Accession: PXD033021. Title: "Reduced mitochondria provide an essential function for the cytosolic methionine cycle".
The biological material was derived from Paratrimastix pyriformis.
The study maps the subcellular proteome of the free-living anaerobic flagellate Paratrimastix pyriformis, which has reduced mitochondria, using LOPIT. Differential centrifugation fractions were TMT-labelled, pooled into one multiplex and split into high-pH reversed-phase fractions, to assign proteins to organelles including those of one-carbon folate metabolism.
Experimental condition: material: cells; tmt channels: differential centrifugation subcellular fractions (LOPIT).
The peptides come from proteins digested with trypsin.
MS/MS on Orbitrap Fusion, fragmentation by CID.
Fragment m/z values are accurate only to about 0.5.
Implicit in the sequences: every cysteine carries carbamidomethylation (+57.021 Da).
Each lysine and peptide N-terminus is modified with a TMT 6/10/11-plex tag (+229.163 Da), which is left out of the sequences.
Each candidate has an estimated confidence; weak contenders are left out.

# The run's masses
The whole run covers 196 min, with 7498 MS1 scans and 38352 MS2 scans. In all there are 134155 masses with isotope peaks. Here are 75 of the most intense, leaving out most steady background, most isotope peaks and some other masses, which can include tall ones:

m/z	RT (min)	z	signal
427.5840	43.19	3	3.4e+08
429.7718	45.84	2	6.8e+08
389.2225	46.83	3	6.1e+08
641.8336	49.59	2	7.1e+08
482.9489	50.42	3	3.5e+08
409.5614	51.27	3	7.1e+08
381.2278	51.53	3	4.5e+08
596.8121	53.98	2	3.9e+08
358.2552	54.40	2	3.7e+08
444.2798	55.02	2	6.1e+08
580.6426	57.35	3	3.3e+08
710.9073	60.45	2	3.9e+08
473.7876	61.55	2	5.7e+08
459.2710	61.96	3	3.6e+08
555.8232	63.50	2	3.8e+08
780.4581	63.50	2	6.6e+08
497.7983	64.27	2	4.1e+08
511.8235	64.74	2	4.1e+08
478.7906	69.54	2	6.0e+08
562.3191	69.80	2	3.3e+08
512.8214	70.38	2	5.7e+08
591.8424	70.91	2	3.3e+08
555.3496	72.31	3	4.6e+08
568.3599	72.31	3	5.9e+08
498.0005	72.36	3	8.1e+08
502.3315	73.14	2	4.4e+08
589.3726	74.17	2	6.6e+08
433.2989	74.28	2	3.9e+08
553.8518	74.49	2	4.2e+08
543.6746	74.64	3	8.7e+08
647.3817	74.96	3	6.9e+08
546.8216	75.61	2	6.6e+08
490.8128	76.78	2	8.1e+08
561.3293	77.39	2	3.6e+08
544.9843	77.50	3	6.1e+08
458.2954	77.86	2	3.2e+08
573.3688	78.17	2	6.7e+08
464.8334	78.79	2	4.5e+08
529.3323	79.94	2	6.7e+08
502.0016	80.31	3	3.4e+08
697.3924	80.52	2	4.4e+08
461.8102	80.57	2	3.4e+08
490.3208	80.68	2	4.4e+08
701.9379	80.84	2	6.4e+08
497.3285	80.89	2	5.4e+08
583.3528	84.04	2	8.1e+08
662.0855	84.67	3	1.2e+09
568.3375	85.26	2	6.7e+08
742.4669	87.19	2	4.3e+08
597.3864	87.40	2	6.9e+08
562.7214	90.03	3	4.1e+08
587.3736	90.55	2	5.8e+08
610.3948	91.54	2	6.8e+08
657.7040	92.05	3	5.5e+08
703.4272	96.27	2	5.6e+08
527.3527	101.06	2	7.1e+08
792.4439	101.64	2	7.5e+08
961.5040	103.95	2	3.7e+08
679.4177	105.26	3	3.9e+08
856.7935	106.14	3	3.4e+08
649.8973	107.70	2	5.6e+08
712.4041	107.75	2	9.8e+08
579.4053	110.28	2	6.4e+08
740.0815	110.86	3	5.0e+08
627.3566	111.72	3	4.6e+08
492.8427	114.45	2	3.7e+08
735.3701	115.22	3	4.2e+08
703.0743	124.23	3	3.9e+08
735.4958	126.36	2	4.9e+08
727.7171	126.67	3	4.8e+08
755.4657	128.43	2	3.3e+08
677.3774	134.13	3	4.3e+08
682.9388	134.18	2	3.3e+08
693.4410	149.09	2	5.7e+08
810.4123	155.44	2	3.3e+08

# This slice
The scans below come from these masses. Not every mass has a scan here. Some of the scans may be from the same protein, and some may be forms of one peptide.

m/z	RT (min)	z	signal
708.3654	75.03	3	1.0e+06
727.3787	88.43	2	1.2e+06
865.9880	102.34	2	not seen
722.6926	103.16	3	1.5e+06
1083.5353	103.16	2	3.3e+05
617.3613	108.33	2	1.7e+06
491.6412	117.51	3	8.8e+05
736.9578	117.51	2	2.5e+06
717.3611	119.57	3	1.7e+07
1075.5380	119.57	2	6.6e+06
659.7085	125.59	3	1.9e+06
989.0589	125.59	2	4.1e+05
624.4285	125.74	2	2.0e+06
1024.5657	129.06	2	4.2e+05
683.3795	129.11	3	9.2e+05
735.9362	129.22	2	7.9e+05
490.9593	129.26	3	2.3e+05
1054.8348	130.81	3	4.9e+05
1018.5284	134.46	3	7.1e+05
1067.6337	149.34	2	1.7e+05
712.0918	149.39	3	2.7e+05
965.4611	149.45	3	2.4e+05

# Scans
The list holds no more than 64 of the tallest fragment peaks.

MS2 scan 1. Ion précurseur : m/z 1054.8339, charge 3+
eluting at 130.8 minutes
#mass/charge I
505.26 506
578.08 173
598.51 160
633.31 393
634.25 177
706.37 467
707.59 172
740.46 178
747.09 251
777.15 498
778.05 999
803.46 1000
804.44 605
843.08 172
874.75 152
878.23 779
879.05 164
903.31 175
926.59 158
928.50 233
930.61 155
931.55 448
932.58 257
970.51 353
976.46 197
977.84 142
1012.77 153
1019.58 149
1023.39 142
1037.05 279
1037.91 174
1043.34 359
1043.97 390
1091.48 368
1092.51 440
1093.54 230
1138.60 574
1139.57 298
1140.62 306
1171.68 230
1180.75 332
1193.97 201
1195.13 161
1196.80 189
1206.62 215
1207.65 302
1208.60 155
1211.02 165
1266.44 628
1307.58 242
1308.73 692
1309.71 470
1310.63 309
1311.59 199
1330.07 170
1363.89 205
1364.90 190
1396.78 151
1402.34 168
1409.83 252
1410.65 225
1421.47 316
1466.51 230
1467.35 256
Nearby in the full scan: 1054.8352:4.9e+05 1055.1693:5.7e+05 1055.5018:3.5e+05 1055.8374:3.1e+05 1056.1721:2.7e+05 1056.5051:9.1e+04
Best match: SLFEAPTYGISCQATTDCGAGLQCIGR
Estimated confidence: very strong, 99%
What each peak is:
505.26 → y4
598.51 → b9++
633.31 → y5
634.25 → y5 iso1
706.37 → b4
740.46 → y14++
803.46 → y7
878.23 → b14++
931.55 → y9
932.58 → y9 iso1
1091.48 → y10
1138.60 → b8
1139.57 → b8 iso1
1171.68 → b20-H2O++
1180.75 → b20++
1193.97 → y22++
1206.62 → y11
1307.58 → y12
1308.73 → b10
1309.71 → b10 iso1
1409.83 → b24++
1466.51 → b25++

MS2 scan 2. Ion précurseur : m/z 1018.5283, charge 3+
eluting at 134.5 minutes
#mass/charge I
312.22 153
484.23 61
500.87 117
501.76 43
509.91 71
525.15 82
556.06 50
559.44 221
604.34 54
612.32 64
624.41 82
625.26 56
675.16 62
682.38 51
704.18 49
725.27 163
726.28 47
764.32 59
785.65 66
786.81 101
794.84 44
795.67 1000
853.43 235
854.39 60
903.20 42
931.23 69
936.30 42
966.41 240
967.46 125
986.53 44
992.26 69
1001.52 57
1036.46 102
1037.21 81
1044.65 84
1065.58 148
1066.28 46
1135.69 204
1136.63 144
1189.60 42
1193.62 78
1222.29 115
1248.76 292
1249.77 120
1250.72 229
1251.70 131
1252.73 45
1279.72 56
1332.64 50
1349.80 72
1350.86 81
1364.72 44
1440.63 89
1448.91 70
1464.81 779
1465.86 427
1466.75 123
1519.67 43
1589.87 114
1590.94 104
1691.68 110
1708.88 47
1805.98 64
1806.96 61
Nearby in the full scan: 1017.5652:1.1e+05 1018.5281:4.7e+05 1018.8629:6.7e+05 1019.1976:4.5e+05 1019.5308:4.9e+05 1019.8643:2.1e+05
Best match: LFNCNGTVITDPELGQVIQLQGDHR
Estimated confidence: very strong, 99%
What each peak is:
312.22 → y2
484.23 → y4
604.34 → b3
612.32 → y5
682.38 → y12++
725.27 → y6
726.28 → y6 iso1
795.67 → y14++
853.43 → y7
854.39 → y7 iso1
931.23 → b15++
966.41 → y8
967.46 → y8 iso1
1036.46 → b7
1044.65 → b17++
1065.58 → y9
1135.69 → b8
1136.63 → b8 iso1
1193.62 → y10
1248.76 → b9
1249.77 → b9 iso1
1250.72 → y11
1251.70 → y11 iso1
1332.64 → b10-NH3
1349.80 → b10
1440.63 → b24++
1464.81 → b11
1465.86 → b11 iso1
1589.87 → y14
1590.94 → y14 iso1
1805.98 → y16
1806.96 → y16 iso1

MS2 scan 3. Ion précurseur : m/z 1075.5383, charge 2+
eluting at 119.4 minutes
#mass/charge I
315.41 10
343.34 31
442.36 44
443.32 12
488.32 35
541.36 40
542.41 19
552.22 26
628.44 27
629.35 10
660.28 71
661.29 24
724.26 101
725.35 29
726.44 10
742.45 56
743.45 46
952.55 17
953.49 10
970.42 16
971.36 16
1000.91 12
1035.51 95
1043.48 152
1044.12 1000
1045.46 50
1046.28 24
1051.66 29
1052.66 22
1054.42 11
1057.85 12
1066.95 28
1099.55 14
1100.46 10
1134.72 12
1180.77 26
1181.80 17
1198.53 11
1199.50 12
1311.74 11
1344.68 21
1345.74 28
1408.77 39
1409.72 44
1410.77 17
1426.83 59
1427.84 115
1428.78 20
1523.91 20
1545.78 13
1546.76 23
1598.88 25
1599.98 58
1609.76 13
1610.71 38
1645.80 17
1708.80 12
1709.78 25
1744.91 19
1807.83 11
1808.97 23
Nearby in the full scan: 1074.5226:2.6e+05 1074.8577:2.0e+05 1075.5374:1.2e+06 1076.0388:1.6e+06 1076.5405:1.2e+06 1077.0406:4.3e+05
Best match: IVVSNPIVEMDGDEM[Oxidation]TR
Estimated confidence: very strong, 99%
What each peak is:
343.34 → b1
442.36 → b2
443.32 → b2 iso1
541.36 → b3
542.41 → b3 iso1
552.22 → y4
628.44 → b4
629.35 → b4 iso1
724.26 → y6
742.45 → b5
1051.66 → b8
1052.66 → b8 iso1
1180.77 → b9
1181.80 → b9 iso1
1311.74 → b10
1409.72 → b11-NH3
1410.77 → b11-NH3 iso1
1426.83 → b11
1598.88 → b13
1709.78 → b14-H2O

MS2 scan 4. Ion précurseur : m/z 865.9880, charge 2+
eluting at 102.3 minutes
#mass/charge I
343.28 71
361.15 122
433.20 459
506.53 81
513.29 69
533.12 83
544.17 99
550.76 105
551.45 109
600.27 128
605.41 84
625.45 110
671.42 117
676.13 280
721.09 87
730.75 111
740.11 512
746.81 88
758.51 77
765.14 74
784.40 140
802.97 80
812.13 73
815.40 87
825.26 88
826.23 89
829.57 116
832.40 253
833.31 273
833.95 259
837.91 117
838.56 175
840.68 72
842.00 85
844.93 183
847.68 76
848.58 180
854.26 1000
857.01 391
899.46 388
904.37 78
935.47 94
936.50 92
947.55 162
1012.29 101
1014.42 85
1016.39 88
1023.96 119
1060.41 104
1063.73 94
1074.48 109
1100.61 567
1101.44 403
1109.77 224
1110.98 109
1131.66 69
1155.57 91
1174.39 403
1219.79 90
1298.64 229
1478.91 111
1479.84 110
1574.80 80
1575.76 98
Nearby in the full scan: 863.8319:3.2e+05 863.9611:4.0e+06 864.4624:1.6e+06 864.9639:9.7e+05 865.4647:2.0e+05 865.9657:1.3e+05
Best match: LQEAIDLNGDGK
Estimated confidence: very strong, 99%
What each peak is:
343.28 → b1
433.20 → y2
600.27 → b3
605.41 → y4
671.42 → b4
784.40 → b5
815.40 → y6-NH3
832.40 → y6
857.01 → precursor-H2O++
899.46 → b6
947.55 → y7
1060.41 → y8
1131.66 → y9
1155.57 → a9
1298.64 → b10

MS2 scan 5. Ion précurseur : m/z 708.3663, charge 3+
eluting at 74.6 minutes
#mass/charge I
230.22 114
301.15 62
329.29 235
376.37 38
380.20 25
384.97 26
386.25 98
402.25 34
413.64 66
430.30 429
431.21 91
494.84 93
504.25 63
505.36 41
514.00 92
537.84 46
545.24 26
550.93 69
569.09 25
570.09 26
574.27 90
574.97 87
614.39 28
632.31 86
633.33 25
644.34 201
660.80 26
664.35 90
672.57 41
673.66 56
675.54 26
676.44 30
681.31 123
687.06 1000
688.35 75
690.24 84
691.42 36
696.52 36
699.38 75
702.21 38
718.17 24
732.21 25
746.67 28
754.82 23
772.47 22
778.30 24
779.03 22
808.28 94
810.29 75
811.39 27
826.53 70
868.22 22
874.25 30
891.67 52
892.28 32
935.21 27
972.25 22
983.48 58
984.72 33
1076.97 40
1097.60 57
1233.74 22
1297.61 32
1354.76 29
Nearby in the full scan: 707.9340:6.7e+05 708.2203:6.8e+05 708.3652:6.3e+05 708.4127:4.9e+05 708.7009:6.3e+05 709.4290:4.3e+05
Best match: LEM[Oxidation]VYTDAEGHQQK
Estimated confidence: strong, 90%
What each peak is:
504.25 → y2
514.00 → y7++
614.39 → y3-H2O
632.31 → y3
633.33 → y3 iso1
690.24 → a4
808.28 → y5-H2O
810.29 → b12++
1097.60 → b7
1297.61 → b9
1354.76 → b10

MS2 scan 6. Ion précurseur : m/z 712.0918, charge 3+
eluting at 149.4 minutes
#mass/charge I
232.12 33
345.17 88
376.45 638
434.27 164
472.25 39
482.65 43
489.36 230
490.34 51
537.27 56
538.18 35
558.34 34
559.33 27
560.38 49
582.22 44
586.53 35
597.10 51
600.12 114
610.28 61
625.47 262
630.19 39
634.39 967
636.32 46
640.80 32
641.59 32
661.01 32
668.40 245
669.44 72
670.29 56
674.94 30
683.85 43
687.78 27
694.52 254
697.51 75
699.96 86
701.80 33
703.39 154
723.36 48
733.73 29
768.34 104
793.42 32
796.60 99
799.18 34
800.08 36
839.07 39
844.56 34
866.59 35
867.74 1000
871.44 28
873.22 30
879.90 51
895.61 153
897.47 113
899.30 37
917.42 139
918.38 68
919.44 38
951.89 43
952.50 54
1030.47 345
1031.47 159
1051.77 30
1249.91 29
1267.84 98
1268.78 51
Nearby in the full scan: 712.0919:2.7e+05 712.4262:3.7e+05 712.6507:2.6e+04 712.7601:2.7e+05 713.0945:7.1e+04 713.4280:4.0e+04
Best match: NITPLVPSWTQPIIIGR
Estimated confidence: very strong, 99%
What each peak is:
232.12 → y2
345.17 → y3
434.27 → b6++
558.34 → b3
625.47 → y11-H2O++
634.39 → y11++
668.40 → y6
669.44 → y6 iso1
683.85 → y12++
768.34 → b5
796.60 → y7
839.07 → b13++
867.74 → b6
895.61 → b14++
897.47 → y8
1051.77 → b8
1267.84 → y11
1268.78 → y11 iso1

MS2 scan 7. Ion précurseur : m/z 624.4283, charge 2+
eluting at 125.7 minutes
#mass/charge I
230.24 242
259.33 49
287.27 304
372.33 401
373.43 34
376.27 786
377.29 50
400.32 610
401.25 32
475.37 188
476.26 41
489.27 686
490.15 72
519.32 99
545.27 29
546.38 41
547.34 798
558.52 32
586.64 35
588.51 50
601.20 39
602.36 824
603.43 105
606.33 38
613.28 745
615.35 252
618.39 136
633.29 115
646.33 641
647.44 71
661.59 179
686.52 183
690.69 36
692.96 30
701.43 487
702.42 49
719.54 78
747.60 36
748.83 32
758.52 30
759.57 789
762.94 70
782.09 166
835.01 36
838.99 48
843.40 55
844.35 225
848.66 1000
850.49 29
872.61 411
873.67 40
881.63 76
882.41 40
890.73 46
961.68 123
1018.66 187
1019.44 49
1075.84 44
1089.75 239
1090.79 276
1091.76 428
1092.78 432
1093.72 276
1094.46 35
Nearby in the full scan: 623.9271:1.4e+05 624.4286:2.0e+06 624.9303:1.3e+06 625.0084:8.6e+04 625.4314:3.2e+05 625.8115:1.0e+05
Best match: GIFVIIK
Estimated confidence: very strong, 99%
What each peak is:
259.33 → a1
287.27 → b1
372.33 → a2
376.27 → y1
377.29 → y1 iso1
400.32 → b2
401.25 → b2 iso1
489.27 → y2
490.15 → y2 iso1
519.32 → a3
547.34 → b3
602.36 → y3
603.43 → y3 iso1
615.35 → precursor-H2O++
618.39 → a4
646.33 → b4
647.44 → b4 iso1
701.43 → y4
702.42 → y4 iso1
759.57 → b5
848.66 → y5
872.61 → b6
873.67 → b6 iso1
961.68 → y6

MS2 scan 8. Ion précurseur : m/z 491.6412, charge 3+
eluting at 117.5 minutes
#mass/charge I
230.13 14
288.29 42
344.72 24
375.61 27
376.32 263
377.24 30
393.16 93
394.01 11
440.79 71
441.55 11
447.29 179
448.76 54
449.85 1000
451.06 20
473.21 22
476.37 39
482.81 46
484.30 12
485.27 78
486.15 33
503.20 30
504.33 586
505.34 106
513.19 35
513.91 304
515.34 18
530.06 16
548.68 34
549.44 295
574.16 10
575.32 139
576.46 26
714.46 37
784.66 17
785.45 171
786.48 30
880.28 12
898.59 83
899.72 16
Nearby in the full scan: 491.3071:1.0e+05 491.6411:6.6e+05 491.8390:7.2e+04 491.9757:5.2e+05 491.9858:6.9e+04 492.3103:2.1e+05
Best match: ILEEALAGAK
Estimated confidence: very strong, 99%
What each peak is:
288.29 → y4++
344.72 → y5++
376.32 → y1
377.24 → y1 iso1
393.16 → b5++
440.79 → b6-H2O++
447.29 → y2
449.85 → b6++
476.37 → b7-H2O++
485.27 → b7++
504.33 → y3
505.34 → y3 iso1
513.91 → b8++
549.44 → b9++
575.32 → y4
576.46 → y4 iso1
714.46 → b4
785.45 → b5
786.48 → b5 iso1
898.59 → b6
899.72 → b6 iso1

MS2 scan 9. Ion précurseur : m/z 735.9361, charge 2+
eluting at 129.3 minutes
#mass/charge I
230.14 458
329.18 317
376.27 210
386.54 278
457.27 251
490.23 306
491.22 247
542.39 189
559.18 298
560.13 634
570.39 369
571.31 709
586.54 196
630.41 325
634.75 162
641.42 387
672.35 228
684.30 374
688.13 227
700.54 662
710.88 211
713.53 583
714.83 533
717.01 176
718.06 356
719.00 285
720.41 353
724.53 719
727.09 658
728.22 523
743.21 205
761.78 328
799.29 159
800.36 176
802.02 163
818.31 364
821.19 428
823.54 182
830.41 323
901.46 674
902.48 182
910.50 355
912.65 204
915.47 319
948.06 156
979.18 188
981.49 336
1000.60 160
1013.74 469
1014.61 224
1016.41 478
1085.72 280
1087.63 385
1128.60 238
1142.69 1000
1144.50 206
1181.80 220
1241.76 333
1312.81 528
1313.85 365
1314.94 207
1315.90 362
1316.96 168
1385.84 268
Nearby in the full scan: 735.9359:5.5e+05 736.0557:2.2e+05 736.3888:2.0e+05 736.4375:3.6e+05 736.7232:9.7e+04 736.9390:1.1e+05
Best match: VGALASLATWPR
Estimated confidence: very strong, 99%
What each peak is:
329.18 → b1
457.27 → b3
542.39 → a4
559.18 → y4
570.39 → b4
630.41 → y5
641.42 → b5
727.09 → precursor-H2O++
823.54 → b7-H2O
830.41 → y7
901.46 → y8
902.48 → y8 iso1
912.65 → b8
1013.74 → b9
1014.61 → y9
1085.72 → y10
1142.69 → y11

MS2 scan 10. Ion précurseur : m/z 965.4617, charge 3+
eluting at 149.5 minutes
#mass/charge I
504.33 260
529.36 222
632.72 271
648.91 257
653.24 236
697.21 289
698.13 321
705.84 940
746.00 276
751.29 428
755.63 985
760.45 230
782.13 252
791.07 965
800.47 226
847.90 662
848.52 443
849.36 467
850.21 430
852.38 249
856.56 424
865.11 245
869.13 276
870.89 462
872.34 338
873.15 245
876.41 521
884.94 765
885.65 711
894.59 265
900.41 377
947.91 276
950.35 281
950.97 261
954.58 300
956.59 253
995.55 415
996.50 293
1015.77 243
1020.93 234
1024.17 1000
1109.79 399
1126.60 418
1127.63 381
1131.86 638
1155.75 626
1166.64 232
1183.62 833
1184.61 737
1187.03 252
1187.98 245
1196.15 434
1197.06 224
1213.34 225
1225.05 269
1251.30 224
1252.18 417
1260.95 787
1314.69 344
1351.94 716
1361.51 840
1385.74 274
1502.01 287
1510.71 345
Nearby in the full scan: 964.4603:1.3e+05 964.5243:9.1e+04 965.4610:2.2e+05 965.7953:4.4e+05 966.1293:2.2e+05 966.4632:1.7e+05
Best match: W[Trp->Kynurenin]EVNNFTTGAGVAMGMFNTEESIR
Estimated confidence: very weak, 35%
Other candidates: another sequence or form (moderate, 65%)
What each peak is:
504.33 → y4
755.63 → b12++
782.13 → b13-H2O++
791.07 → b13++
848.52 → y7
856.56 → b14++
876.41 → b5
884.94 → b15++
995.55 → y8
996.50 → y8 iso1
1024.17 → b17++
1126.60 → y9
1131.86 → b19++
1166.64 → y10-NH3
1183.62 → y10
1184.61 → y10 iso1
1187.03 → b20-H2O++
1196.15 → b20++
1260.95 → b21++
1314.69 → y11
1351.94 → b23-H2O++
1385.74 → y12

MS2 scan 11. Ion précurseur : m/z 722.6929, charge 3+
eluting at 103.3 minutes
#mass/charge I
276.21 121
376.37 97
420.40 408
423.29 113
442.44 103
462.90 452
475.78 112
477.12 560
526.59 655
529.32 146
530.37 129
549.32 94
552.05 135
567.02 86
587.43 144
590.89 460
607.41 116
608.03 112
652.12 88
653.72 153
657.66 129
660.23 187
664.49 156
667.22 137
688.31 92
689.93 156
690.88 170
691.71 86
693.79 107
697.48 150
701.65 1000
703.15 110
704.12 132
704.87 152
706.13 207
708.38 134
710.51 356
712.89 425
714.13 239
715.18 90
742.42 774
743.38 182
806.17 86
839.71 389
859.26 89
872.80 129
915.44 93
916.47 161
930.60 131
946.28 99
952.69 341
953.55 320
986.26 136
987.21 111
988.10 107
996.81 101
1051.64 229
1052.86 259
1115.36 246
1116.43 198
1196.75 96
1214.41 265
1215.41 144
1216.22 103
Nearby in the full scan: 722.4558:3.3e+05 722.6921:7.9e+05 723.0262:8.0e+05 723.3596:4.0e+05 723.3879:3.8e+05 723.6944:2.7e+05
Compared with scan 3, the neutral mass is about 15.99 Da heavier. Shared peaks include that scan's b2, b5 and b8.
Best match: IVVSNPIVEM[Oxidation]DGDEM[Oxidation]TR
Estimated confidence: very strong, 99%
What each peak is:
276.21 → y2
420.40 → y7++ or b6++
423.29 → y3
442.44 → b2
526.59 → b8++
590.89 → b9++
608.03 → y10++
664.49 → b10++ or y11++
667.22 → y5
712.89 → y12++
742.42 → b5
743.38 → b5 iso1
952.69 → b7
986.26 → y8
1051.64 → b8
1115.36 → y9
1116.43 → y9 iso1
1214.41 → y10
1215.41 → y10 iso1

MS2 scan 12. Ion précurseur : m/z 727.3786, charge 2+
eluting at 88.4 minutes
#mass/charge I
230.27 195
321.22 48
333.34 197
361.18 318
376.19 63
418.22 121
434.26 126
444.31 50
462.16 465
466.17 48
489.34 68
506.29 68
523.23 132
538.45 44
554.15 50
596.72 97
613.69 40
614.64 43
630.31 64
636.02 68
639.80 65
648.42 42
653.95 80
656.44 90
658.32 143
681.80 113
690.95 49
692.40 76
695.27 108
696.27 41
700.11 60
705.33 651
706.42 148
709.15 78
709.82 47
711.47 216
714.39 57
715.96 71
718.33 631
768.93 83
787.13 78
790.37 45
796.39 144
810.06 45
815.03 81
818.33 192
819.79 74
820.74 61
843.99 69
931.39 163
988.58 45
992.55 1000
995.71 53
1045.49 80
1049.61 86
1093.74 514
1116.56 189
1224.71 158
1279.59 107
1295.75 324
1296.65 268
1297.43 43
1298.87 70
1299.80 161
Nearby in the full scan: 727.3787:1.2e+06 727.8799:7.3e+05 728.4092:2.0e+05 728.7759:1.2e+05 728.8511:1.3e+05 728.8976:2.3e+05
Best match: MTPVCIGGAYR
Estimated confidence: very strong, 99%
What each peak is:
361.18 → b1
434.26 → a2
444.31 → b2-H2O
462.16 → b2
466.17 → y4
506.29 → y5-NH3
523.23 → y5
630.31 → a4
658.32 → b4
718.33 → precursor-H2O++
790.37 → a5
796.39 → y7
818.33 → b5
931.39 → b6
988.58 → b7
992.55 → y9
1045.49 → b8
1093.74 → y10
1116.56 → b9
1279.59 → b10

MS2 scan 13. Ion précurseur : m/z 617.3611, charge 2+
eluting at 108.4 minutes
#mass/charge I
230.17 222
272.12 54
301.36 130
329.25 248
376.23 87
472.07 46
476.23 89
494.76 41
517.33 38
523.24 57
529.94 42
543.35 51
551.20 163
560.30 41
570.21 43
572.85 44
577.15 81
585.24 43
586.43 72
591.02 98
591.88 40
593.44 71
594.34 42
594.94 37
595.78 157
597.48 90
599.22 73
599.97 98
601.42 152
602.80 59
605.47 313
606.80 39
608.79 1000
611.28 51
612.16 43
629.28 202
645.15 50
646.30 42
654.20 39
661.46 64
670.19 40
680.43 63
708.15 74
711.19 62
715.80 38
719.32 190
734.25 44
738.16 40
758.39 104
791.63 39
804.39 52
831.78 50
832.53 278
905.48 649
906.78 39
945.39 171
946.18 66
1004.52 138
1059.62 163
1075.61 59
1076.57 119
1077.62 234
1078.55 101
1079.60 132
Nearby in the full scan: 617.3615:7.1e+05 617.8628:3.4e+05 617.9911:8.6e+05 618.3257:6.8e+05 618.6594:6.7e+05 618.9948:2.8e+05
Best match: VFENLLNR
Estimated confidence: very strong, 98%
What each peak is:
272.12 → y2-NH3
301.36 → a1
329.25 → b1
476.23 → b2
577.15 → a3
605.47 → b3
629.28 → y5
719.32 → b4
758.39 → y6
832.53 → b5
905.48 → y7
945.39 → b6
1059.62 → b7

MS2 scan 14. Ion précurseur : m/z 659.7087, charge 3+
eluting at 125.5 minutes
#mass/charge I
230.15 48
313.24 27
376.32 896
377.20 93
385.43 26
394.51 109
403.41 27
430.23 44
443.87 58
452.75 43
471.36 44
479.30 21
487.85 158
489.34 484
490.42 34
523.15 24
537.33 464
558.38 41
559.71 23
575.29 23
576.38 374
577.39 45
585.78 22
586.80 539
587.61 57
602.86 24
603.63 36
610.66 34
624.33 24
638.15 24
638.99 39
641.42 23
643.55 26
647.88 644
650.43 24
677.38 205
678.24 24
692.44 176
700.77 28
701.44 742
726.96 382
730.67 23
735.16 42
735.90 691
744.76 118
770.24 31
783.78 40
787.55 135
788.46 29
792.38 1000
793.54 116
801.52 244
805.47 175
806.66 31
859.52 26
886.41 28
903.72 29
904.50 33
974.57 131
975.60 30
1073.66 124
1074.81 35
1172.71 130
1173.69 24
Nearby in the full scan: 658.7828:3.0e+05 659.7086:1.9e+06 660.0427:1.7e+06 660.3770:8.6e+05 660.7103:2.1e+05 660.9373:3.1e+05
Best match: MLENAADVVQTSLK
Estimated confidence: very strong, 99%
What each peak is:
376.32 → y1
377.20 → y1 iso1
471.36 → y2-H2O
487.85 → b7++
489.34 → y2
490.42 → y2 iso1
537.33 → b8++
558.38 → y3-H2O
575.29 → a3
576.38 → y3
577.39 → y3 iso1
586.80 → b9++
677.38 → y4
678.24 → y4 iso1
692.44 → b11-H2O++
701.44 → b11++
735.90 → b12-H2O++
744.76 → b12++
787.55 → y5-H2O
792.38 → b13-H2O++
801.52 → b13++
805.47 → y5
806.66 → y5 iso1
859.52 → b6
904.50 → y6
974.57 → b7
975.60 → b7 iso1
1073.66 → b8
1074.81 → b8 iso1
1172.71 → b9
1173.69 → b9 iso1

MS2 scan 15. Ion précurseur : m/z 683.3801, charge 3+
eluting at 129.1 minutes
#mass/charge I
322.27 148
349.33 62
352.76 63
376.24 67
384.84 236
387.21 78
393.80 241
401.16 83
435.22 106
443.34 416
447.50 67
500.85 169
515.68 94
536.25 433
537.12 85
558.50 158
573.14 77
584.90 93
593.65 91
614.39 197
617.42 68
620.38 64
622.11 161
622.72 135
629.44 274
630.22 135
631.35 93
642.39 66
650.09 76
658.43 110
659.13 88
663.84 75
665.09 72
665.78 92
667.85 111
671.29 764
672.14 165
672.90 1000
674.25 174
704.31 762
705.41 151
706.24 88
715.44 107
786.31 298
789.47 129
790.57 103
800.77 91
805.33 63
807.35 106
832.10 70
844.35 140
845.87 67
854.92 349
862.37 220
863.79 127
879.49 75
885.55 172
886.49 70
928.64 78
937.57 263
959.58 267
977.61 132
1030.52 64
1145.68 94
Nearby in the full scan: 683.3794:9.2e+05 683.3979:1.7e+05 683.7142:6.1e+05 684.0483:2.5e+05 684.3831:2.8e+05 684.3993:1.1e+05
Best match: TLAVTAVDADGTPATLFR
Estimated confidence: very strong, 99%
What each peak is:
322.27 → y2
352.76 → y6++
435.22 → y3
443.34 → b7++
536.25 → y4
537.12 → y4 iso1
584.90 → b10-H2O++
614.39 → b4
622.72 → y12-H2O++ or b11++
658.43 → y13-H2O++
663.84 → b12-H2O++
672.90 → b12++
704.31 → y6
705.41 → y6 iso1
715.44 → b5
786.31 → b6
805.33 → y7
807.35 → b15++
854.92 → b16-H2O++
862.37 → y8
885.55 → b7
886.49 → b7 iso1
928.64 → b17-H2O++
937.57 → b17++
1030.52 → y10-H2O

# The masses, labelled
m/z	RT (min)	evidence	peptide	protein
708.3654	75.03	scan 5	LEM[Oxidation]VYTDAEGHQQK	Isocitrate dehydrogenase [NADP] (A0ABQ8USP9)
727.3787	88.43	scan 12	MTPVCIGGAYR	Uncharacterized protein (A0ABQ8UGP0)
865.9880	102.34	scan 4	LQEAIDLNGDGK	EF-hand domain-containing protein (A0ABQ8U2Y1)
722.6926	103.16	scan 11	IVVSNPIVEM[Oxidation]DGDEM[Oxidation]TR	Isocitrate dehydrogenase [NADP] (A0ABQ8USP9)
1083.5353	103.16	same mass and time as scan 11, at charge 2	IVVSNPIVEM[Oxidation]DGDEM[Oxidation]TR	Isocitrate dehydrogenase [NADP] (A0ABQ8USP9)
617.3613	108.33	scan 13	VFENLLNR	EF-hand domain-containing protein (A0ABQ8U2Y1)
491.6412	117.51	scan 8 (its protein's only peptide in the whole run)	ILEEALAGAK	Pre-mRNA-processing factor 39 (A0ABQ8UTA6) (rests on one peptide)
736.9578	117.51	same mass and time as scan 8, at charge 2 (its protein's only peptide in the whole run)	ILEEALAGAK	Pre-mRNA-processing factor 39 (A0ABQ8UTA6) (rests on one peptide)
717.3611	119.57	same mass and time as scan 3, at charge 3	IVVSNPIVEMDGDEM[Oxidation]TR	Isocitrate dehydrogenase [NADP] (A0ABQ8USP9)
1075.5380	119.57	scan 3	IVVSNPIVEMDGDEM[Oxidation]TR	Isocitrate dehydrogenase [NADP] (A0ABQ8USP9)
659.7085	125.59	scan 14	MLENAADVVQTSLK	EF-hand domain-containing protein (A0ABQ8U2Y1)
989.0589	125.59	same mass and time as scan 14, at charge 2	MLENAADVVQTSLK	EF-hand domain-containing protein (A0ABQ8U2Y1)
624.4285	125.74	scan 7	GIFVIIK	EF-hand domain-containing protein (A0ABQ8U2Y1)
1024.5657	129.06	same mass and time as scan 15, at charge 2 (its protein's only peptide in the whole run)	TLAVTAVDADGTPATLFR	Sir2 family protein (A0ABQ8UUF3) (rests on one peptide)
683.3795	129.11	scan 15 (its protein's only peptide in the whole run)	TLAVTAVDADGTPATLFR	Sir2 family protein (A0ABQ8UUF3) (rests on one peptide)
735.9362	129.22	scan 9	VGALASLATWPR	Uncharacterized protein (A0ABQ8UGP0)
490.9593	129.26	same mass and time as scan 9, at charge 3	VGALASLATWPR	Uncharacterized protein (A0ABQ8UGP0)
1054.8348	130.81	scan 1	SLFEAPTYGISCQATTDCGAGLQCIGR	Uncharacterized protein (A0ABQ8UGP0)
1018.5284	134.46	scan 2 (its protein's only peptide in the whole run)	LFNCNGTVITDPELGQVIQLQGDHR	Translation initiation factor SUI1 family protein (A0ABQ8U6V9) (rests on one peptide)
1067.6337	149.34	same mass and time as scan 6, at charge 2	NITPLVPSWTQPIIIGR	Isocitrate dehydrogenase [NADP] (A0ABQ8USP9)
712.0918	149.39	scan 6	NITPLVPSWTQPIIIGR	Isocitrate dehydrogenase [NADP] (A0ABQ8USP9)
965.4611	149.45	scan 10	W[Trp->Kynurenin]EVNNFTTGAGVAMGMFNTEESIR (only a guess)	Isocitrate dehydrogenase [NADP] (A0ABQ8USP9), if the peptide is right

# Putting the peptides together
- Scans 1, 9 and 12: 3 peptides of Uncharacterized protein (PAPYR_6473, A0ABQ8UGP0). These scans cover residues 142-168 and 240-262 of its 431 residues.
- Scans 3, 5, 6 and 11: 3 peptides of Isocitrate dehydrogenase [NADP] (PAPYR_1538, A0ABQ8USP9). These scans cover residues 6-22, 118-134 and 154-167 of its 415 residues. Scan 10 may belong here too.
- Scans 4, 7, 13 and 14: 4 peptides of EF-hand domain-containing protein (PAPYR_11849, A0ABQ8U2Y1). These scans cover residues 8-21, 49-55, 98-105 and 263-274 of its 446 residues.